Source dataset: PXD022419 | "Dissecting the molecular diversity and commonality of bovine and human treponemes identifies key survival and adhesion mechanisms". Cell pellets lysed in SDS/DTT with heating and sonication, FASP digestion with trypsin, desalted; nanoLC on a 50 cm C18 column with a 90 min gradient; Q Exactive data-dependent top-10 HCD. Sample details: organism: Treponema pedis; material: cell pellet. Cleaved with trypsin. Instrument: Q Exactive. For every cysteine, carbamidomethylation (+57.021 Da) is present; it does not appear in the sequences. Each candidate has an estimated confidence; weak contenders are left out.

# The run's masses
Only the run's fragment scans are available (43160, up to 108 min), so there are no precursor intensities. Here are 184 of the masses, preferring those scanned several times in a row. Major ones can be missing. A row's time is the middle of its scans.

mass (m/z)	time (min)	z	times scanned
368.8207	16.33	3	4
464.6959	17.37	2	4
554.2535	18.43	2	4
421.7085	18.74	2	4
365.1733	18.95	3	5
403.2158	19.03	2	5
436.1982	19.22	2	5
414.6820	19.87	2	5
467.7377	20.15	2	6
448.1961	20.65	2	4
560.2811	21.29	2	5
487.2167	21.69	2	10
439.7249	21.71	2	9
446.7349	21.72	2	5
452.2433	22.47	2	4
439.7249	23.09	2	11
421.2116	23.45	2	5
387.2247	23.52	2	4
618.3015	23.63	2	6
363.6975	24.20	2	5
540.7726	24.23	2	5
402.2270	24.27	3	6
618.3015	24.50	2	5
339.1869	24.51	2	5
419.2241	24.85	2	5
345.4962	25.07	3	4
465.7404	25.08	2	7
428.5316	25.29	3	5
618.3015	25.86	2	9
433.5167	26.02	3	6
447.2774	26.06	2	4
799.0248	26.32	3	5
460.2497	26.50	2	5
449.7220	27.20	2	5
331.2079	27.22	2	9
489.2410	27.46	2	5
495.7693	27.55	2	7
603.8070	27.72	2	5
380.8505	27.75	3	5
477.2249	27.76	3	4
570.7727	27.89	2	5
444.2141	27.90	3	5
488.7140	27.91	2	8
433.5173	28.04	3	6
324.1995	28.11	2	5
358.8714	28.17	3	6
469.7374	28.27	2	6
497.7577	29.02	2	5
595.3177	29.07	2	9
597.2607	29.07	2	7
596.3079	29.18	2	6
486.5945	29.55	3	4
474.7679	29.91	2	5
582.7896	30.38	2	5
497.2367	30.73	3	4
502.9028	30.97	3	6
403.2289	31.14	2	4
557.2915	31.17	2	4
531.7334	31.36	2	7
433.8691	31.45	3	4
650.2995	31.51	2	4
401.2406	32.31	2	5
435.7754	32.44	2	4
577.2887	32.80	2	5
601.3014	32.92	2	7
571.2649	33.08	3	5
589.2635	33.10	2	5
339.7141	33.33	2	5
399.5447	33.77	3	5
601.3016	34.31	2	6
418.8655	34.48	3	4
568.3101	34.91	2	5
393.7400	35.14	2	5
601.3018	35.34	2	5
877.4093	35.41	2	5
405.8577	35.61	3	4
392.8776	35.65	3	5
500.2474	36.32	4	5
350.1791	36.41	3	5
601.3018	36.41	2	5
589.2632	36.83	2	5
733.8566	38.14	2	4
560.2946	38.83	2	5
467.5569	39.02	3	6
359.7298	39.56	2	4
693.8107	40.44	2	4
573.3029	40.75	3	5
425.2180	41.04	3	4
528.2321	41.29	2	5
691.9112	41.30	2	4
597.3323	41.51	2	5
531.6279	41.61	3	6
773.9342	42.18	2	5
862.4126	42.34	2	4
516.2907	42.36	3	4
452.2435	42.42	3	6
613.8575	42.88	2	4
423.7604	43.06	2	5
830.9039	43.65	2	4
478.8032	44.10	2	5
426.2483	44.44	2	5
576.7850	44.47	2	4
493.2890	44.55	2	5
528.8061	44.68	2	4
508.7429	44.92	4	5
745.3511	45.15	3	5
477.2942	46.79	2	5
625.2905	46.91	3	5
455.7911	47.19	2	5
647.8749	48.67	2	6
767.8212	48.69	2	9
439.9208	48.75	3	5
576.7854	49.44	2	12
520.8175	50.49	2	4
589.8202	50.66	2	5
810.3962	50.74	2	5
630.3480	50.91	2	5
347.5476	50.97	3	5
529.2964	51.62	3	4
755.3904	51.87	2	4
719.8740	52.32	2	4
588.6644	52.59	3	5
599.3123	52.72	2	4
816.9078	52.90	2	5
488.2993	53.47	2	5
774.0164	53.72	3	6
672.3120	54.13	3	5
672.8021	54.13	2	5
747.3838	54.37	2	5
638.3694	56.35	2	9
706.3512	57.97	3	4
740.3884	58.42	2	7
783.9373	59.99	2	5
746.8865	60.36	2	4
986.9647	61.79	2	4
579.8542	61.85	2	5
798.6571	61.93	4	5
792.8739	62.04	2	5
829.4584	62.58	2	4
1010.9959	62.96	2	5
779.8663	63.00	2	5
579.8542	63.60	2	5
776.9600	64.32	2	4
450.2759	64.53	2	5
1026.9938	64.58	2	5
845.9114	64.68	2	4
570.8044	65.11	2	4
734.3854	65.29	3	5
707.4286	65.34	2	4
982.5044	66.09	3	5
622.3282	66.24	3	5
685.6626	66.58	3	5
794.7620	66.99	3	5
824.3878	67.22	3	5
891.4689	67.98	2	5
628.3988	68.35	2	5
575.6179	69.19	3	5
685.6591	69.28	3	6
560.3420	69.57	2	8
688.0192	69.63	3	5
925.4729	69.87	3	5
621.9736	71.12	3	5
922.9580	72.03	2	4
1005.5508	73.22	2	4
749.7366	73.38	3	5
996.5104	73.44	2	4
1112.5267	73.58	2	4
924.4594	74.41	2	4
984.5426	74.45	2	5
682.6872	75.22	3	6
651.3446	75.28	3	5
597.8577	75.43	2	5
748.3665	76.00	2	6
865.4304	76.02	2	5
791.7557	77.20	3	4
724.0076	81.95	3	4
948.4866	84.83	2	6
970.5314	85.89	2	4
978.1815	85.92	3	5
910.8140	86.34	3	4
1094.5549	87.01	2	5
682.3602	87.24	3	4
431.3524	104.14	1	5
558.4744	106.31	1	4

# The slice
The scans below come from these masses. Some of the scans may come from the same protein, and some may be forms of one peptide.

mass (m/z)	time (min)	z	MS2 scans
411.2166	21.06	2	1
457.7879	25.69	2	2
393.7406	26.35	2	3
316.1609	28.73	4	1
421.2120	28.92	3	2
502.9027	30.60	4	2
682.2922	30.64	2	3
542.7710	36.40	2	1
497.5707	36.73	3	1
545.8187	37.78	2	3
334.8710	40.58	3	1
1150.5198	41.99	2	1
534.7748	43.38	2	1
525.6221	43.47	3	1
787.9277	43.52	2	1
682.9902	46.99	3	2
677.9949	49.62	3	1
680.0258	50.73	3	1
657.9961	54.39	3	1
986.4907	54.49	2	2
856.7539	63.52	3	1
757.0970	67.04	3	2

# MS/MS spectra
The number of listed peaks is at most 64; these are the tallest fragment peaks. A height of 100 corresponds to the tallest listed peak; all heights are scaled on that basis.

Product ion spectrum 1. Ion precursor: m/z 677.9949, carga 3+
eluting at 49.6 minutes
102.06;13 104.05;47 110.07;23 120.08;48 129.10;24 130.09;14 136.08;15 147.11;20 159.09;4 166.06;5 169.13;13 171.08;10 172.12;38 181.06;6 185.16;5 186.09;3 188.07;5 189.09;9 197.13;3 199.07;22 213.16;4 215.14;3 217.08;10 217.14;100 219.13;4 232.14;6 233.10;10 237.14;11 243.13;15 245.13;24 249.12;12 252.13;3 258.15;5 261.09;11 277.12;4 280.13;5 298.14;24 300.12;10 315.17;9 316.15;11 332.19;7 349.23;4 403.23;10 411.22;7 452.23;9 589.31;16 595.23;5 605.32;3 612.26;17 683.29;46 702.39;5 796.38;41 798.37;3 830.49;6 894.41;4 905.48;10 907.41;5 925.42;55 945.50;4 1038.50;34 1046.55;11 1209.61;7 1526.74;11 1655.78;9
Top hit: MLMESTEYTDKLWANAK with an M+1 precursor
Match confidence: almost certain
From: 8-amino-7-ketopelargonate synthase (TPE_1885, S6A8S9, Treponema pedis)
Labelled peaks: 217.14 a2, 104.05 Imm-M, 245.13 b2, 129.10 y1-18, 147.11 y1, 589.31 y5, 136.08 Imm-Y, 130.09 y1-17, 102.06 Imm-E, 1046.55 y9, 1526.74 y13, 403.23 y4, 315.17 y3-17, 1655.78 y14, 1209.61 y10, 332.19 y3, 830.49 y7, 702.39 y6, 907.41 b15^2, 945.50 y8, 159.09 Imm-W, 605.32 y10^2

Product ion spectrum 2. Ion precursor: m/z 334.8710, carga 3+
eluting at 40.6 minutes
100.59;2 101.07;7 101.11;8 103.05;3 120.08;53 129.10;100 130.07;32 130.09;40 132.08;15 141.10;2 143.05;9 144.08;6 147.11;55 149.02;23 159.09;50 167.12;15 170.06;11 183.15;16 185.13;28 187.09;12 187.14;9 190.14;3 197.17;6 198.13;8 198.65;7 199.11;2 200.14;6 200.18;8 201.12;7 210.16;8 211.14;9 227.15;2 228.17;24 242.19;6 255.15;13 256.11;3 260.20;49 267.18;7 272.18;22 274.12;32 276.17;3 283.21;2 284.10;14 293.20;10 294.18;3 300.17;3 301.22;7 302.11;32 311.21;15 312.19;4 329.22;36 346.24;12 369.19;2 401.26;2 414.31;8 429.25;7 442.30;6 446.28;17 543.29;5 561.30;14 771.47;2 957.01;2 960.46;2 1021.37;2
Top hit: KVTIDWLK
Match confidence: almost certain
From: 8-amino-7-ketopelargonate synthase (TPE_1885, S6A8S9, Treponema pedis)
Labelled peaks: 129.10 y1-18, 147.11 y1, 159.09 Imm-W, 260.20 y2, 130.09 y1-17, 329.22 b3, 228.17 b2, 446.28 y3, 311.21 b3-18, 561.30 y4, 211.14 b2-17, 101.11 a1, 200.18 a2, 414.31 a4, 210.16 b2-18, 429.25 y3-17, 301.22 a3, 242.19 y2-18, 442.30 b4, 543.29 y4-18, 312.19 b3-17

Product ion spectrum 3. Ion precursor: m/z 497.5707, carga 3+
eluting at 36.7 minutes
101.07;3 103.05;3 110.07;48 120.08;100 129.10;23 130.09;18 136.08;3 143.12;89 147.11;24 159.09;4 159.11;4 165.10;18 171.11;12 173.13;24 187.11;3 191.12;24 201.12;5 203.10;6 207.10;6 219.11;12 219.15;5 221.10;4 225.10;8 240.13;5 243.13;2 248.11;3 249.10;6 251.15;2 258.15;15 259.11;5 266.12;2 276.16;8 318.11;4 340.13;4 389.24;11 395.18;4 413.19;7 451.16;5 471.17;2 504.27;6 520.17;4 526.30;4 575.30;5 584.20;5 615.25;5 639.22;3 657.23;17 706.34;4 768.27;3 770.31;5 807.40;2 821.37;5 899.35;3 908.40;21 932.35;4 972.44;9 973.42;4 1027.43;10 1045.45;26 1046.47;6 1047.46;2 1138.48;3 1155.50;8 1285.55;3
Top hit: AVFQHSDMADLEK
Match confidence: almost certain
From: 8-amino-7-ketopelargonate synthase (TPE_1885, S6A8S9, Treponema pedis)
Labelled peaks: 120.08 Imm-F, 143.12 a2, 110.07 Imm-H, 1045.45 y9, 147.11 y1, 129.10 y1-18, 908.40 y8, 130.09 y1-17, 258.15 y2-18, 171.11 b2, 389.24 y3, 225.10 int HS, 276.16 y2, 1155.50 y10-18, 413.19 int FQH, 504.27 y4, 821.37 y7, 575.30 y5, 340.13 int HSD, 318.11 int DMA, 706.34 y6, 101.07 Imm-Q, 243.13 int LE, 471.17 int HSDM, 266.12 int QH

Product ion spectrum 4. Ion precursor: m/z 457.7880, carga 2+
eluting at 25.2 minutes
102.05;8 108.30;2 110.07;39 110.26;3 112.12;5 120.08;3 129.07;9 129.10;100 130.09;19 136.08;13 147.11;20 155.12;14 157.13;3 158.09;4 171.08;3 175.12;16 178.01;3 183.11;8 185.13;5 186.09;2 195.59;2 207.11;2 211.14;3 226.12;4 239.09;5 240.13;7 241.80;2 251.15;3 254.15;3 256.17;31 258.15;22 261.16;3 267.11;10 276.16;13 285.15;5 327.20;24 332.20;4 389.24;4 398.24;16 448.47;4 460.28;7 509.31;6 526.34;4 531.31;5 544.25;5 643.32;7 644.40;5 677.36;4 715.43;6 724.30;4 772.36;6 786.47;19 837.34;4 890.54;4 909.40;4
Top hit: KAAIAAIEK
Match confidence: almost certain
From: 8-amino-7-ketopelargonate synthase (TPE_1885, S6A8S9, Treponema pedis)
Labelled peaks: 129.10 y1-18, 256.17 int AAI, 327.20 int AAIA, 258.15 y2-18, 147.11 y1, 786.47 y8, 130.09 y1-17, 276.16 y2, 183.11 b2-17, 102.05 Imm-E, 460.28 y4, 715.43 y7, 509.31 b6-17, 531.31 y5, 644.40 y6, 389.24 y3, 526.34 b6, 254.15 b3-17

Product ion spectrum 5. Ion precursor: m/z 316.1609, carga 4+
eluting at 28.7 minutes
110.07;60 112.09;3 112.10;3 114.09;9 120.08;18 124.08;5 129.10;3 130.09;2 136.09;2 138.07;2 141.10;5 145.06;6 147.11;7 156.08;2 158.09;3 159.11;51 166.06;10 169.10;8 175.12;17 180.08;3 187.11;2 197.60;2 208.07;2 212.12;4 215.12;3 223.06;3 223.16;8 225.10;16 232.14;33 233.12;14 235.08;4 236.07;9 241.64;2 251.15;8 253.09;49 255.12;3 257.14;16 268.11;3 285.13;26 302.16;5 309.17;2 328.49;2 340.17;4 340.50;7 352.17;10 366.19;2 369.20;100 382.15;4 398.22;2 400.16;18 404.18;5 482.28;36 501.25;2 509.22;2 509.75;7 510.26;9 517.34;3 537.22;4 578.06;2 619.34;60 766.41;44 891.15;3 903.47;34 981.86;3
Top hit: GSVDHFHLHGR
Match confidence: almost certain
From: 8-amino-7-ketopelargonate synthase (TPE_1885, S6A8S9, Treponema pedis)
Labelled peaks: 369.20 y3, 619.34 y5, 159.11 int SV-28, 253.09 int DH, 766.41 y6, 482.28 y4, 903.47 y7, 232.14 y2, 285.13 int HF, 400.16 int DHF, 120.08 Imm-F, 175.12 y1, 225.10 int DH-28, 257.14 int HF-28, 352.17 y3-17, 223.16 int HL-28, 251.15 int HL, 169.10 int SV-18, 509.75 y8^2, 145.06 b2, 340.17 y8^3, 537.22 int DHFH, 158.09 y1-17, 215.12 y2-17, 112.09 Imm-R-17, 398.22 int FHL, 187.11 int SV, 241.64 y4^2

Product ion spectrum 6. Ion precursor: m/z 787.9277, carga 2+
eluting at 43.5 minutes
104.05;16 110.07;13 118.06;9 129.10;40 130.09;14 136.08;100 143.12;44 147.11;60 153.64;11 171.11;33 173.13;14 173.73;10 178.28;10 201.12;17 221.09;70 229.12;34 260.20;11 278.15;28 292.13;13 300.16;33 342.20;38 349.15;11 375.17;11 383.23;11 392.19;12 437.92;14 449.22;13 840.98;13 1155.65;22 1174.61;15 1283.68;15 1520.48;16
Top hit: YGAGAGAVRPIIGNMK
Match confidence: almost certain
From: 8-amino-7-ketopelargonate synthase (TPE_1885, S6A8S9, Treponema pedis)
Labelled peaks: 136.08 Imm-Y, 221.09 b2, 147.11 y1, 143.12 int AV-28, 129.10 y1-18, 171.11 int AV, 278.15 y2, 1155.65 y11, 104.05 Imm-M, 130.09 y1-17, 449.22 y4, 292.13 b3, 392.19 y3, 349.15 b4, 375.17 y3-17

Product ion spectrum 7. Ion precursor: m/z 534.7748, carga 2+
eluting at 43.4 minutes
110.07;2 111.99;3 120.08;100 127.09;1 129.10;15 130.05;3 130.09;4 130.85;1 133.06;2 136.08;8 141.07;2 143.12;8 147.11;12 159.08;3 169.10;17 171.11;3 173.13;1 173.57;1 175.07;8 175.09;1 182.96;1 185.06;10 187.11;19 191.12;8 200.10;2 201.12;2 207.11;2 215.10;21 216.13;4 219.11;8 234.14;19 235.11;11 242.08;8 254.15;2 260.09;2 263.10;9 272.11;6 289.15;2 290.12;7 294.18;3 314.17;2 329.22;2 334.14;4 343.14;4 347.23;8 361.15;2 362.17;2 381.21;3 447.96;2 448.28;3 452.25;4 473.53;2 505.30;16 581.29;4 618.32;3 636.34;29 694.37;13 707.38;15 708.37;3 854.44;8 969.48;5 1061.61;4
Top hit: VDFAMGTLSK
Match confidence: almost certain
From: 8-amino-7-ketopelargonate synthase (TPE_1885, S6A8S9, Treponema pedis)
Labelled peaks: 120.08 Imm-F, 636.34 y6, 215.10 b2, 187.11 a2, 234.14 y2, 505.30 y5, 707.38 y7, 129.10 y1-18, 147.11 y1, 235.11 int DF-28, 263.10 int DF, 347.23 y3, 191.12 int FA-28, 219.11 int FA, 854.44 y8, 290.12 int MGT, 272.11 int MGT-18, 969.48 y9, 130.09 y1-17, 334.14 int DFA, 216.13 y2-18, 159.08 int GT, 448.28 y4, 201.12 int LS, 329.22 y3-18, 361.15 int AMGT, 141.07 int GT-18, 362.17 b3, 173.13 int LS-28

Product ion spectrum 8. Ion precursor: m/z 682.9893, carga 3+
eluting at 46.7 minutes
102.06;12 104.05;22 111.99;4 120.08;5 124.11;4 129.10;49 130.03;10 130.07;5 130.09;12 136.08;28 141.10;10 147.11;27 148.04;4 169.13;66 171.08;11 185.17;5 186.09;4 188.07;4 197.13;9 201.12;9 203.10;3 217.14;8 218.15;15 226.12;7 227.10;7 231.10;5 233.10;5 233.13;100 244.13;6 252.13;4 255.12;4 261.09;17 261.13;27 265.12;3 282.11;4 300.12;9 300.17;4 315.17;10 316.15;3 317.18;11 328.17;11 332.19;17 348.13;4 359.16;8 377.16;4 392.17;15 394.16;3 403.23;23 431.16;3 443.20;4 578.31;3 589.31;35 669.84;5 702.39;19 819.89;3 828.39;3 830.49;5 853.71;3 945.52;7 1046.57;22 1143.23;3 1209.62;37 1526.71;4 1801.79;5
Top hit: M[Oxidation]LMESTEYTDKLWANAK
Match confidence: almost certain
From: 8-amino-7-ketopelargonate synthase (TPE_1885, S6A8S9, Treponema pedis)
Labelled peaks: 233.13 a2, 129.10 y1-18, 1209.62 y10, 589.31 y5, 136.08 Imm-Y, 147.11 y1, 261.13 b2, 403.23 y4, 104.05 Imm-M, 1046.57 y9, 702.39 y6, 261.09 int ME, 332.19 y3, 392.17 b3, 218.15 y2, 130.09 y1-17, 102.06 Imm-E, 328.17 b3-64, 315.17 y3-17, 201.12 y2-17, 197.13 b2-64, 945.52 y8, 244.13 int DK, 231.10 int TE, 233.10 int ME-28, 830.49 y7, 669.84 y11^2, 300.17 int LW, 443.20 int WANA, 186.09 int AN, 348.13 int MES, 203.10 int TE-28, 828.39 y14^2, 394.16 int TEY, 819.89 y14-17^2, 265.12 int YT

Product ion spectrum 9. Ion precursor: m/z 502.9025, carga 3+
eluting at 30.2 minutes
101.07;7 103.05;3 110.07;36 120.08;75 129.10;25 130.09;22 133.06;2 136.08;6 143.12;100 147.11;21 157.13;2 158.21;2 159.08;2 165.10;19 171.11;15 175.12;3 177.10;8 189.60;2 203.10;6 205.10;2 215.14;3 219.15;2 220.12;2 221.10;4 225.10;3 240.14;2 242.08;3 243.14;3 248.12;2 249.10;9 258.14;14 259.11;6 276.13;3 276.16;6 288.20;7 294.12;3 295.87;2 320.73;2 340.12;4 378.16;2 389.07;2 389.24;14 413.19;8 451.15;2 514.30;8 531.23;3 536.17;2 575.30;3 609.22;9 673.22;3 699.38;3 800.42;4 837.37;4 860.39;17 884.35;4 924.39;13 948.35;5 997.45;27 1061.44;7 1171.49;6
Against scan 3, the neutral mass is about 16.00 Da heavier. The peaks in common include that scan's b2, y1, y2, y3 and y5. Shifted by that mass: that scan's y7 to 837.37, y8 to 924.39.
Top hit: AVFQHSDM[Oxidation]ADLEK
Match confidence: almost certain
From: 8-amino-7-ketopelargonate synthase (TPE_1885, S6A8S9, Treponema pedis)
Labelled peaks: 143.12 a2, 120.08 Imm-F, 110.07 Imm-H, 129.10 y1-18, 130.09 y1-17, 147.11 y1, 171.11 b2, 258.14 y2-18, 389.24 y3, 924.39 y8, 413.19 int FQH, 101.07 Imm-Q, 276.16 y2, 1171.49 y10-18, 837.37 y7, 340.12 int HSD, 225.10 int HS, 531.23 y9^2, 575.30 y5

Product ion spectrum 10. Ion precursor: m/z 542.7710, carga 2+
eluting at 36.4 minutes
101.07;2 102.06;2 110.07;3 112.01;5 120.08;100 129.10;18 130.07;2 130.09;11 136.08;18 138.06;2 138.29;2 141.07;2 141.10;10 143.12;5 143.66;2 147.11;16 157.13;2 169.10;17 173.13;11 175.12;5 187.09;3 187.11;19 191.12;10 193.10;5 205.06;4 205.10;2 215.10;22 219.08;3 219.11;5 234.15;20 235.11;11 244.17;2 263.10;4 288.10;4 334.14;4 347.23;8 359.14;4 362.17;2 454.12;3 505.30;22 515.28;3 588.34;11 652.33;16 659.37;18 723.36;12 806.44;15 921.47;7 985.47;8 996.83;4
Compared with scan 7, the neutral mass is about 15.99 Da heavier. The peaks in common include scan 7's b2, b3, y1, y2, y3 and y5. Moved by the same mass: scan 7's y6 to 652.33, y7 to 723.36, y9 to 985.47.
Top hit: VDFAM[Oxidation]GTLSK
Match confidence: almost certain
From: 8-amino-7-ketopelargonate synthase (TPE_1885, S6A8S9, Treponema pedis)
Labelled peaks: 120.08 Imm-F, 215.10 b2, 505.30 y5, 234.15 y2, 187.11 a2, 129.10 y1-18, 659.37 y7-64, 652.33 y6, 147.11 y1, 806.44 y8-64, 723.36 y7, 235.11 int DF-28, 130.09 y1-17, 588.34 y6-64, 191.12 int FA-28, 347.23 y3, 985.47 y9, 921.47 y9-64, 219.11 int FA, 334.14 int DFA, 205.06 int M[Oxidation]G, 263.10 int DF, 219.08 int AM[Oxidation], 362.17 b3

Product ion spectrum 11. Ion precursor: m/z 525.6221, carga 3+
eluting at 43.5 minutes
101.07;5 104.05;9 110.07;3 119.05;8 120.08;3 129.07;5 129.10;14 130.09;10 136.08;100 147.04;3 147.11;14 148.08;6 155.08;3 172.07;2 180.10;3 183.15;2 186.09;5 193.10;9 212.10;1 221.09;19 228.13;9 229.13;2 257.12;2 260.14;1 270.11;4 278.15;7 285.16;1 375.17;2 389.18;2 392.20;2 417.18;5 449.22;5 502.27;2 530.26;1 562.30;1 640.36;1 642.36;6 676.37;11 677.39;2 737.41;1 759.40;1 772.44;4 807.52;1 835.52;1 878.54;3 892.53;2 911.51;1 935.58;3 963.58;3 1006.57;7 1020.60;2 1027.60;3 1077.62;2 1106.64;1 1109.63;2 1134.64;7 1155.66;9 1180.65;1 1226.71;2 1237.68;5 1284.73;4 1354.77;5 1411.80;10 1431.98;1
The same neutral mass as scan 6, at another charge and at about the same time. The peaks in common include scan 6's b2, y1, y2, y3, y4 and y11.
Top hit: YGAGAGAVRPIIGNMK
Match confidence: almost certain
From: 8-amino-7-ketopelargonate synthase (TPE_1885, S6A8S9, Treponema pedis)
Labelled peaks: 136.08 Imm-Y, 221.09 b2, 129.10 y1-18, 147.11 y1, 130.09 y1-17, 1411.80 y15, 1155.66 y11, 228.13 int GAV, 193.10 a2, 104.05 Imm-M, 278.15 y2, 642.36 y13^2, 129.07 int GA, 186.09 int GAG, 1354.77 y14, 101.07 int GA-28, 449.22 y4, 772.44 y7, 1027.60 y9, 257.12 int GAGA, 375.17 y3-17, 1226.71 y12, 392.20 y3, 172.07 int GN, 1109.63 b12-17, 640.36 b14-18^2, 562.30 y5, 285.16 int IGN, 260.14 y2-18, 911.51 y8-17

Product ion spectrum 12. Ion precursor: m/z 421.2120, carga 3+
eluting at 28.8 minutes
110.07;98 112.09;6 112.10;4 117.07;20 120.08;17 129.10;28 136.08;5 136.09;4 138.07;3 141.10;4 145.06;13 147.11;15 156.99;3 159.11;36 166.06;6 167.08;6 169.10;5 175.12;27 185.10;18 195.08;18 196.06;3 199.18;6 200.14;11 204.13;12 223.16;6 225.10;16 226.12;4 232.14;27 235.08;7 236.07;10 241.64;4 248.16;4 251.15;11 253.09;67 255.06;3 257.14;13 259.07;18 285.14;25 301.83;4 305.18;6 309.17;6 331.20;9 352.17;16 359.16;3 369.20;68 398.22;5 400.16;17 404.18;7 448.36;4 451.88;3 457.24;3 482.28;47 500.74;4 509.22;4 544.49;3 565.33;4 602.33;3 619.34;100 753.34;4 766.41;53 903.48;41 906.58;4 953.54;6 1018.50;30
Same neutral mass as scan 5, in a different charge state and at about the same time. Recurring here: scan 5's b2, y1, y2, y3, y4, y4^2, y5 and y6.
Top hit: GSVDHFHLHGR
Match confidence: almost certain
From: 8-amino-7-ketopelargonate synthase (TPE_1885, S6A8S9, Treponema pedis)
Labelled peaks: 619.34 y5, 110.07 Imm-H, 369.20 y3, 253.09 int DH, 766.41 y6, 482.28 y4, 1018.50 y8, 232.14 y2, 175.12 y1, 285.14 int HF, 117.07 a2, 185.10 y3^2, 120.08 Imm-F, 400.16 int DHF, 225.10 int DH-28, 352.17 y3-17, 257.14 int HF-28, 145.06 b2, 251.15 int HL, 223.16 int HL-28, 112.09 Imm-R-17, 398.22 int FHL, 500.74 y8-18^2, 226.12 b3-18, 241.64 y4^2, 359.16 b4

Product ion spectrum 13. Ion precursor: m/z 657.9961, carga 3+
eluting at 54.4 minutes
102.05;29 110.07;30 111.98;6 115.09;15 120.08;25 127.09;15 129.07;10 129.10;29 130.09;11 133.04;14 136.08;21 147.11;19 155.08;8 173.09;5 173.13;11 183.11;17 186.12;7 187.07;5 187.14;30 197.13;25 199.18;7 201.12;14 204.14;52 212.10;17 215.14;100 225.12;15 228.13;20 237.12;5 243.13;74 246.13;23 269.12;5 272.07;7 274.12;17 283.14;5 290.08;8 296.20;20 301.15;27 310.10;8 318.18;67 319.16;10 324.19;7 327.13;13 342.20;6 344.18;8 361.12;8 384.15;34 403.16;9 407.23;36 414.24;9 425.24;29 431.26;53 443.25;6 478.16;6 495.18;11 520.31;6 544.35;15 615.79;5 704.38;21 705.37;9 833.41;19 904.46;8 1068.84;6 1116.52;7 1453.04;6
Top hit: ELVTLEGPNDAECIINGK
Match confidence: almost certain
From: 8-amino-7-ketopelargonate synthase (TPE_1885, S6A8S9, Treponema pedis)
Labelled peaks: 215.14 a2, 243.13 b2, 318.18 y3, 431.26 y4, 204.14 y2, 384.15 int GPND, 102.05 a1, 425.24 b4-18, 129.10 y1-18, 301.15 y3-17, 246.13 int CI-28, 704.38 y6, 228.13 int IN, 147.11 y1, 833.41 y7, 212.10 int PN, 183.11 int VT-18, 274.12 int CI, 544.35 y5, 127.09 int GP-28, 225.12 b2-18, 133.04 Imm-C(cam), 201.12 int VT, 327.13 int PND, 173.13 int VT-28, 130.09 y1-17, 414.24 y4-17, 403.16 int ECI, 904.46 y8, 344.18 y6-17^2, 290.08 int EC, 361.12 int AEC, 155.08 int GP, 324.19 b3-18, 272.07 int EC-18, 186.12 y2-18, 342.20 b3, 443.25 b4, 269.12 int GPN, 615.79 y11^2, 187.07 int EG

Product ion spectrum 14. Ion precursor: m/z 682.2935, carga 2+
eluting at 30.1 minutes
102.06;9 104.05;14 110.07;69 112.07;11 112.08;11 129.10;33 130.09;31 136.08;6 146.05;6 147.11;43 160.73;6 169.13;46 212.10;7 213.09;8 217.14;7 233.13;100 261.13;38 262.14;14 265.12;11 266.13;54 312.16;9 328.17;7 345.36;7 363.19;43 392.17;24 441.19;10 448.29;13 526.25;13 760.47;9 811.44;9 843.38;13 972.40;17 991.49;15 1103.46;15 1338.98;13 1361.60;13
Against scan 8, the neutral mass is about 683.37 Da lighter. The peaks in common include scan 8's b2, b3 and y1. Moved by the same mass: that scan's y8 to 262.14 (y2 here), y10 to 526.25 (y4 here).
Top hit: M[Oxidation]LMESTEYTDK
Match confidence: almost certain
From: 8-amino-7-ketopelargonate synthase (TPE_1885, S6A8S9, Treponema pedis)
Labelled peaks: 233.13 a2, 363.19 y3, 147.11 y1, 261.13 b2, 129.10 y1-18, 130.09 y1-17, 392.17 b3, 972.40 y8, 1103.46 y9, 262.14 y2, 104.05 Imm-M, 843.38 y7, 526.25 y4, 265.12 int YT, 102.06 Imm-E, 328.17 b3-64, 136.08 Imm-Y

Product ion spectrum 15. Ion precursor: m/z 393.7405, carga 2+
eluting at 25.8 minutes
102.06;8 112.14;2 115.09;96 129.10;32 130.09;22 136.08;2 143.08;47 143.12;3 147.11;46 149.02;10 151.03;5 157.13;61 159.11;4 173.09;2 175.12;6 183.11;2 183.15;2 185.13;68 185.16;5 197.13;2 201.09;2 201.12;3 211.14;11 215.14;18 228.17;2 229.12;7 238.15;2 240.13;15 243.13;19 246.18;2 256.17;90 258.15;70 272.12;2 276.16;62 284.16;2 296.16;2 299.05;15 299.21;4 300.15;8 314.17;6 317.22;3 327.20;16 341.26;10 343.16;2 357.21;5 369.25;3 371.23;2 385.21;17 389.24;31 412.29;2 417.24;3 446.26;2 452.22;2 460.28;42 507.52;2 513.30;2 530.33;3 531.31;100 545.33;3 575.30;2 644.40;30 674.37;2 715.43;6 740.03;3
Compared with scan 4, this peptide measures about 128.10 Da lighter. Shared peaks include that scan's y1, y2, y3, y4, y5, y6 and y7.
Top hit: AAIAAIEK
Match confidence: almost certain
From: 8-amino-7-ketopelargonate synthase (TPE_1885, S6A8S9, Treponema pedis)
Labelled peaks: 531.31 y5, 115.09 a2, 256.17 b3, 258.15 y2-18, 185.13 int AI, 276.16 y2, 157.13 int AI-28, 143.08 b2, 147.11 y1, 460.28 y4, 129.10 y1-18, 389.24 y3, 644.40 y6, 130.09 y1-17, 243.13 int IE, 215.14 int IE-28, 385.21 int AAIE, 327.20 b4, 102.06 Imm-E, 715.43 y7, 314.17 int AIE, 299.21 a4, 369.25 int IAAI, 513.30 y5-18, 371.23 y3-18, 228.17 a3, 296.16 int AIE-18, 238.15 b3-18

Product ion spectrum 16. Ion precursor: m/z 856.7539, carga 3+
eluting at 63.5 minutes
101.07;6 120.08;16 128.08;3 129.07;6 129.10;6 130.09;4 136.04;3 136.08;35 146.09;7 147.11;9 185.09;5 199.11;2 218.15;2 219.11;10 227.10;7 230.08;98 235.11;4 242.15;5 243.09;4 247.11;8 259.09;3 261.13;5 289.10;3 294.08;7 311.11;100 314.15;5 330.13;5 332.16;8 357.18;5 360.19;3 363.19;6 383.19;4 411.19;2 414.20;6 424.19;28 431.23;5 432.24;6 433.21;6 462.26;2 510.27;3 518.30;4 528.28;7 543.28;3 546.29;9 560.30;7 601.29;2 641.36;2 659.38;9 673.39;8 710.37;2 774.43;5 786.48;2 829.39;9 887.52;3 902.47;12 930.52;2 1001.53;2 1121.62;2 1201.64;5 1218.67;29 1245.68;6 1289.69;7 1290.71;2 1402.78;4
Top hit: EEAVLAFQSGFNCNAGVIQAVTDK
Match confidence: highly likely
From: 8-amino-7-ketopelargonate synthase (TPE_1885, S6A8S9, Treponema pedis)
Labelled peaks: 120.08 Imm-F, 147.11 y1, 363.19 y3, 129.10 y1-18, 101.07 Imm-Q, 330.13 b3, 774.43 y7, 130.09 y1-17, 259.09 b2, 462.26 y4, 411.19 b4-18, 930.52 y9

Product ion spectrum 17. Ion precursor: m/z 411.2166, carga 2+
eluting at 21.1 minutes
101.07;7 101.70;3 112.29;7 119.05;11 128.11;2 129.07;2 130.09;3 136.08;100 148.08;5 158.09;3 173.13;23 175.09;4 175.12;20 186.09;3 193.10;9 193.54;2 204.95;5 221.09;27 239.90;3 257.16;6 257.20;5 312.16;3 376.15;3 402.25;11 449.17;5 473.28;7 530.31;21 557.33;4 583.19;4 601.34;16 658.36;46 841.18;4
Against scan 11, this peptide measures about 753.43 Da lighter. The peaks in common include scan 11's b2. Shifted by that mass: scan 11's y11 to 402.25 (y4 here), y12 to 473.28 (y5 here), y14 to 601.34 (y7 here), y15 to 658.36 (y8 here).
Top hit: YGAGAGAVR
Match confidence: almost certain
From: 8-amino-7-ketopelargonate synthase (TPE_1885, S6A8S9, Treponema pedis)
Labelled peaks: 136.08 Imm-Y, 658.36 y8, 221.09 b2, 530.31 y6, 175.12 y1, 601.34 y7, 402.25 y4, 193.10 a2, 101.07 int GA-28, 473.28 y5, 257.16 y2-17, 158.09 y1-17, 186.09 int GAG, 129.07 int GA

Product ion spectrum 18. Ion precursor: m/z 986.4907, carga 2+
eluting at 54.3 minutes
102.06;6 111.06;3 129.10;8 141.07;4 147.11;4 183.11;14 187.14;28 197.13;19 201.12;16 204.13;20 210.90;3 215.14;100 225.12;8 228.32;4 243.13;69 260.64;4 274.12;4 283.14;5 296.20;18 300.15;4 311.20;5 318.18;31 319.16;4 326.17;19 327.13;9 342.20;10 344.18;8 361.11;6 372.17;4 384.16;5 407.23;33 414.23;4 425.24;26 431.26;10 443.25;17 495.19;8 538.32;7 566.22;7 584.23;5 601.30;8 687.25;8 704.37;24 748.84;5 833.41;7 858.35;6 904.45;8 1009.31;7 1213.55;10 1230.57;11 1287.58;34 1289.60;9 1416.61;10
The same neutral mass as scan 13, in a different charge state and at about the same time. Shared peaks include scan 13's b4, y1, y2, y3, y4, y6, y7 and y8.
Top hit: ELVTLEGPNDAECIINGK
Match confidence: almost certain
From: 8-amino-7-ketopelargonate synthase (TPE_1885, S6A8S9, Treponema pedis)
Labelled peaks: 215.14 a2, 243.13 b2, 318.18 y3, 425.24 b4-18, 704.37 y6, 204.13 y2, 326.17 int TLE-18, 443.25 b4, 201.12 int VT, 183.11 int VT-18, 1230.57 y11, 431.26 y4, 342.20 b3, 1213.55 y11-17, 327.13 int PND, 344.18 int TLE, 129.10 y1-18, 225.12 b2-18, 904.45 y8, 538.32 b5-18, 833.41 y7, 361.11 int AEC, 102.06 a1, 414.23 y4-17, 300.15 int LEG, 274.12 int CI, 147.11 y1

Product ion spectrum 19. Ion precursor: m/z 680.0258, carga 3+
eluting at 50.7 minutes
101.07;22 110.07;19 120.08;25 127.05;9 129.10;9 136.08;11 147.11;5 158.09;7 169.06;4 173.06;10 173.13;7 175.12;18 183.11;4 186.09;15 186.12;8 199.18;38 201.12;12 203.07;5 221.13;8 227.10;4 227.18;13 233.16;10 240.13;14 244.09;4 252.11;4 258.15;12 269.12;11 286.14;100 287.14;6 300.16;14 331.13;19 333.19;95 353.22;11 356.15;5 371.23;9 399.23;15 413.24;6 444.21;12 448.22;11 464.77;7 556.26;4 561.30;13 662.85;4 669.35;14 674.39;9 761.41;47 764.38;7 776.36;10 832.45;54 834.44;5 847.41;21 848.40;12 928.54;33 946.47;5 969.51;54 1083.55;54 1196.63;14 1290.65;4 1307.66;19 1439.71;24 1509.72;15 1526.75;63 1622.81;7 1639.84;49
Top hit: GDLIISDQLNHASIIDGTR
Match confidence: almost certain
From: 8-amino-7-ketopelargonate synthase (TPE_1885, S6A8S9, Treponema pedis)
Labelled peaks: 286.14 b3, 333.19 y3, 1526.75 y14, 1083.55 y10, 969.51 y9, 832.45 y8, 1639.84 y15, 761.41 y7, 199.18 int LI-28, 1439.71 y13, 101.07 Imm-Q, 1307.66 y12-17, 110.07 Imm-H, 331.13 int SDQ, 175.12 y1, 1509.72 y14-17, 399.23 b4, 1196.63 y11, 561.30 y5, 227.18 int LI, 201.12 int IS, 258.15 a3, 444.21 int ISDQ, 448.22 y4, 173.06 b2, 674.39 y6, 371.23 a4, 1622.81 y15-17, 173.13 int IS-28, 158.09 y1-17, 203.07 int SD, 662.85 y12^2, 252.11 int NH, 183.11 int IS-18, 244.09 int DQ

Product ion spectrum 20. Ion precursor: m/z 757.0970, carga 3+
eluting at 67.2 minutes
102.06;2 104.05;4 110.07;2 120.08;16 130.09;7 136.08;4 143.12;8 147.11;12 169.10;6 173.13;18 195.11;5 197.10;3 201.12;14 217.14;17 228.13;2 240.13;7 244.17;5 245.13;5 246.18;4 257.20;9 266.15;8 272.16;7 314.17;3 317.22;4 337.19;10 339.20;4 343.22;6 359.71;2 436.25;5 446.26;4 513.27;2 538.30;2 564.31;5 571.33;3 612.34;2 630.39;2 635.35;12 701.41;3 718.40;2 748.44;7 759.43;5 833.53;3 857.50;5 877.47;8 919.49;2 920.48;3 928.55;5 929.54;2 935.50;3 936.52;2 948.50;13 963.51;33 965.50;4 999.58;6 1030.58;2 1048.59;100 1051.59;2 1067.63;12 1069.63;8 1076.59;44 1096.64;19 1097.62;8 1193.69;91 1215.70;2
Top hit: GRPFLFSTGLPPAAVGAAIEAVK
Match confidence: almost certain
From: 8-amino-7-ketopelargonate synthase (TPE_1885, S6A8S9, Treponema pedis)
Labelled peaks: 1048.59 a10, 1193.69 y13, 1076.59 b10, 963.51 b9, 1096.64 y12, 120.08 Imm-F, 147.11 y1, 337.19 int PPAA, 266.15 int PPA, 1097.62 y22-18^2, 240.13 int PAA, 130.09 y1-17, 272.16 int TGL, 169.10 int PA, 999.58 y11, 436.25 int PPAAV, 245.13 int PF, 195.11 int PP, 928.55 y10, 857.50 y9, 317.22 y3, 446.26 y4, 246.18 y2, 339.20 int PAAV, 197.10 b2-17, 314.17 int AIE, 571.33 b5, 701.41 y7, 718.40 b6, 228.13 int AVG, 359.71 b6^2, 102.06 Imm-E, 630.39 y6

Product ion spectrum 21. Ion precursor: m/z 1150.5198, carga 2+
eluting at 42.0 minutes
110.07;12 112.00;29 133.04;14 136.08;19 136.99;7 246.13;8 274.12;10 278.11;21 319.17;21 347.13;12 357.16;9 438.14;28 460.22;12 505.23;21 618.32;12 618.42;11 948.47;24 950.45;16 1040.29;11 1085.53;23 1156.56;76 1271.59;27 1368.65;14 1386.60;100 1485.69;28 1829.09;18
Top hit: YNCLTYVDDAHSSGVLGESGR
Match confidence: almost certain
From: 8-amino-7-ketopelargonate synthase (TPE_1885, S6A8S9, Treponema pedis)
Labelled peaks: 1386.60 y14, 1156.56 y12, 1485.69 y15, 438.14 b3, 1271.59 y13, 948.47 y10, 1085.53 y11, 278.11 b2, 319.17 y3, 505.23 y5, 136.08 Imm-Y, 133.04 Imm-C(cam), 618.32 y6, 110.07 Imm-H, 274.12 int CL, 246.13 int CL-28

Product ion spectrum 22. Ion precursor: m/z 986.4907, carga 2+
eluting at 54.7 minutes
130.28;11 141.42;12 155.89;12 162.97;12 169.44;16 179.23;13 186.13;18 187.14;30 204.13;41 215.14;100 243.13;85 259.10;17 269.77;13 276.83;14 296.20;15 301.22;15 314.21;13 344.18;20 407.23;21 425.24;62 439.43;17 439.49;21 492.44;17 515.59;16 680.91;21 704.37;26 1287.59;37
Same precursor as scan 18 and at about the same time. Shared peaks include that scan's b2, y2 and y6.
Top hit: ELVTLEGPNDAECIINGK
Match confidence: about even
From: 8-amino-7-ketopelargonate synthase (TPE_1885, S6A8S9, Treponema pedis), if the peptide is right
Labelled peaks: 215.14 a2, 243.13 b2, 425.24 b4-18, 204.13 y2, 1287.59 y12, 704.37 y6, 344.18 int TLE, 186.13 y2-18, 314.21 a3

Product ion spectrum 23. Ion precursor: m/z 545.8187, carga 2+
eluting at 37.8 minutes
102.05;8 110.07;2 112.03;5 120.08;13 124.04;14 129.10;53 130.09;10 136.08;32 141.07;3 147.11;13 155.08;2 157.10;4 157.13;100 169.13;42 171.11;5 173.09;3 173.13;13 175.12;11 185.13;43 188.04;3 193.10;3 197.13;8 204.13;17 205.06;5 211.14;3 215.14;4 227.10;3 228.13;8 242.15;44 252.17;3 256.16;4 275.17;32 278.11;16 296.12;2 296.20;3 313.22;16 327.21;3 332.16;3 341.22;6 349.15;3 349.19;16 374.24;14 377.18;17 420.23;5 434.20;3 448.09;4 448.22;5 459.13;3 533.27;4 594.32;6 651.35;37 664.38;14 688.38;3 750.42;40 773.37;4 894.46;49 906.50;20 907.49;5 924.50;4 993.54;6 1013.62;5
Top hit: AIGVVGGYVAGK
Match confidence: almost certain
From: 8-amino-7-ketopelargonate synthase (TPE_1885, S6A8S9, Treponema pedis)
Labelled peaks: 157.13 a2, 129.10 y1-18, 242.15 b3, 185.13 b2, 750.42 y8, 651.35 y7, 275.17 y3, 136.08 Imm-Y, 906.50 y10, 377.18 int VGGY, 204.13 y2, 278.11 int GGY, 313.22 a4, 374.24 y4, 147.11 y1, 130.09 y1-17, 228.13 int VAG, 341.22 b4, 594.32 y6, 171.11 int IG, 157.10 int GV, 256.16 int GVV

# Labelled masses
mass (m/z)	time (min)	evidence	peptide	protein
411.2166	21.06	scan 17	YGAGAGAVR	8-amino-7-ketopelargonate synthase (S6A8S9)
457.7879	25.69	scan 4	KAAIAAIEK	8-amino-7-ketopelargonate synthase (S6A8S9)
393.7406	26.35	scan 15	AAIAAIEK	8-amino-7-ketopelargonate synthase (S6A8S9)
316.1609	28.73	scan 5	GSVDHFHLHGR	8-amino-7-ketopelargonate synthase (S6A8S9)
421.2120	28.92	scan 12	GSVDHFHLHGR	8-amino-7-ketopelargonate synthase (S6A8S9)
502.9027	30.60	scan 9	AVFQHSDM[Oxidation]ADLEK	8-amino-7-ketopelargonate synthase (S6A8S9)
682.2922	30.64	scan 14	M[Oxidation]LMESTEYTDK	8-amino-7-ketopelargonate synthase (S6A8S9)
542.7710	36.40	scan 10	VDFAM[Oxidation]GTLSK	8-amino-7-ketopelargonate synthase (S6A8S9)
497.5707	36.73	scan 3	AVFQHSDMADLEK	8-amino-7-ketopelargonate synthase (S6A8S9)
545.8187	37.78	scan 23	AIGVVGGYVAGK	8-amino-7-ketopelargonate synthase (S6A8S9)
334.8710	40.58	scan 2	KVTIDWLK	8-amino-7-ketopelargonate synthase (S6A8S9)
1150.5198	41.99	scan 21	YNCLTYVDDAHSSGVLGESGR	8-amino-7-ketopelargonate synthase (S6A8S9)
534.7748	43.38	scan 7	VDFAMGTLSK	8-amino-7-ketopelargonate synthase (S6A8S9)
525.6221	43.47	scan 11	YGAGAGAVRPIIGNMK	8-amino-7-ketopelargonate synthase (S6A8S9)
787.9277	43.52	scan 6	YGAGAGAVRPIIGNMK	8-amino-7-ketopelargonate synthase (S6A8S9)
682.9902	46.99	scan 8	M[Oxidation]LMESTEYTDKLWANAK	8-amino-7-ketopelargonate synthase (S6A8S9)
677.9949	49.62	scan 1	MLMESTEYTDKLWANAK with an M+1 precursor	8-amino-7-ketopelargonate synthase (S6A8S9)
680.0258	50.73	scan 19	GDLIISDQLNHASIIDGTR	8-amino-7-ketopelargonate synthase (S6A8S9)
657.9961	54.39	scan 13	ELVTLEGPNDAECIINGK	8-amino-7-ketopelargonate synthase (S6A8S9)
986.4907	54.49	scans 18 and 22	ELVTLEGPNDAECIINGK	8-amino-7-ketopelargonate synthase (S6A8S9)
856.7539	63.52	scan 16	EEAVLAFQSGFNCNAGVIQAVTDK	8-amino-7-ketopelargonate synthase (S6A8S9)
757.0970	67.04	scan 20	GRPFLFSTGLPPAAVGAAIEAVK	8-amino-7-ketopelargonate synthase (S6A8S9)

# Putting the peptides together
- Scans 1, 2, 3, 4, 5, 6, 7, 8, 9, 10, 11, 12, 13, 14, 15, 16, 17, 18, 19, 20, 21 and 23: 16 peptides of 8-amino-7-ketopelargonate synthase (TPE_1885, S6A8S9, Treponema pedis). These scans cover residues 19-36, 57-81, 96-138, 145-157, 196-257 and 260-299 of its 389 residues. Scan 22 may belong here too.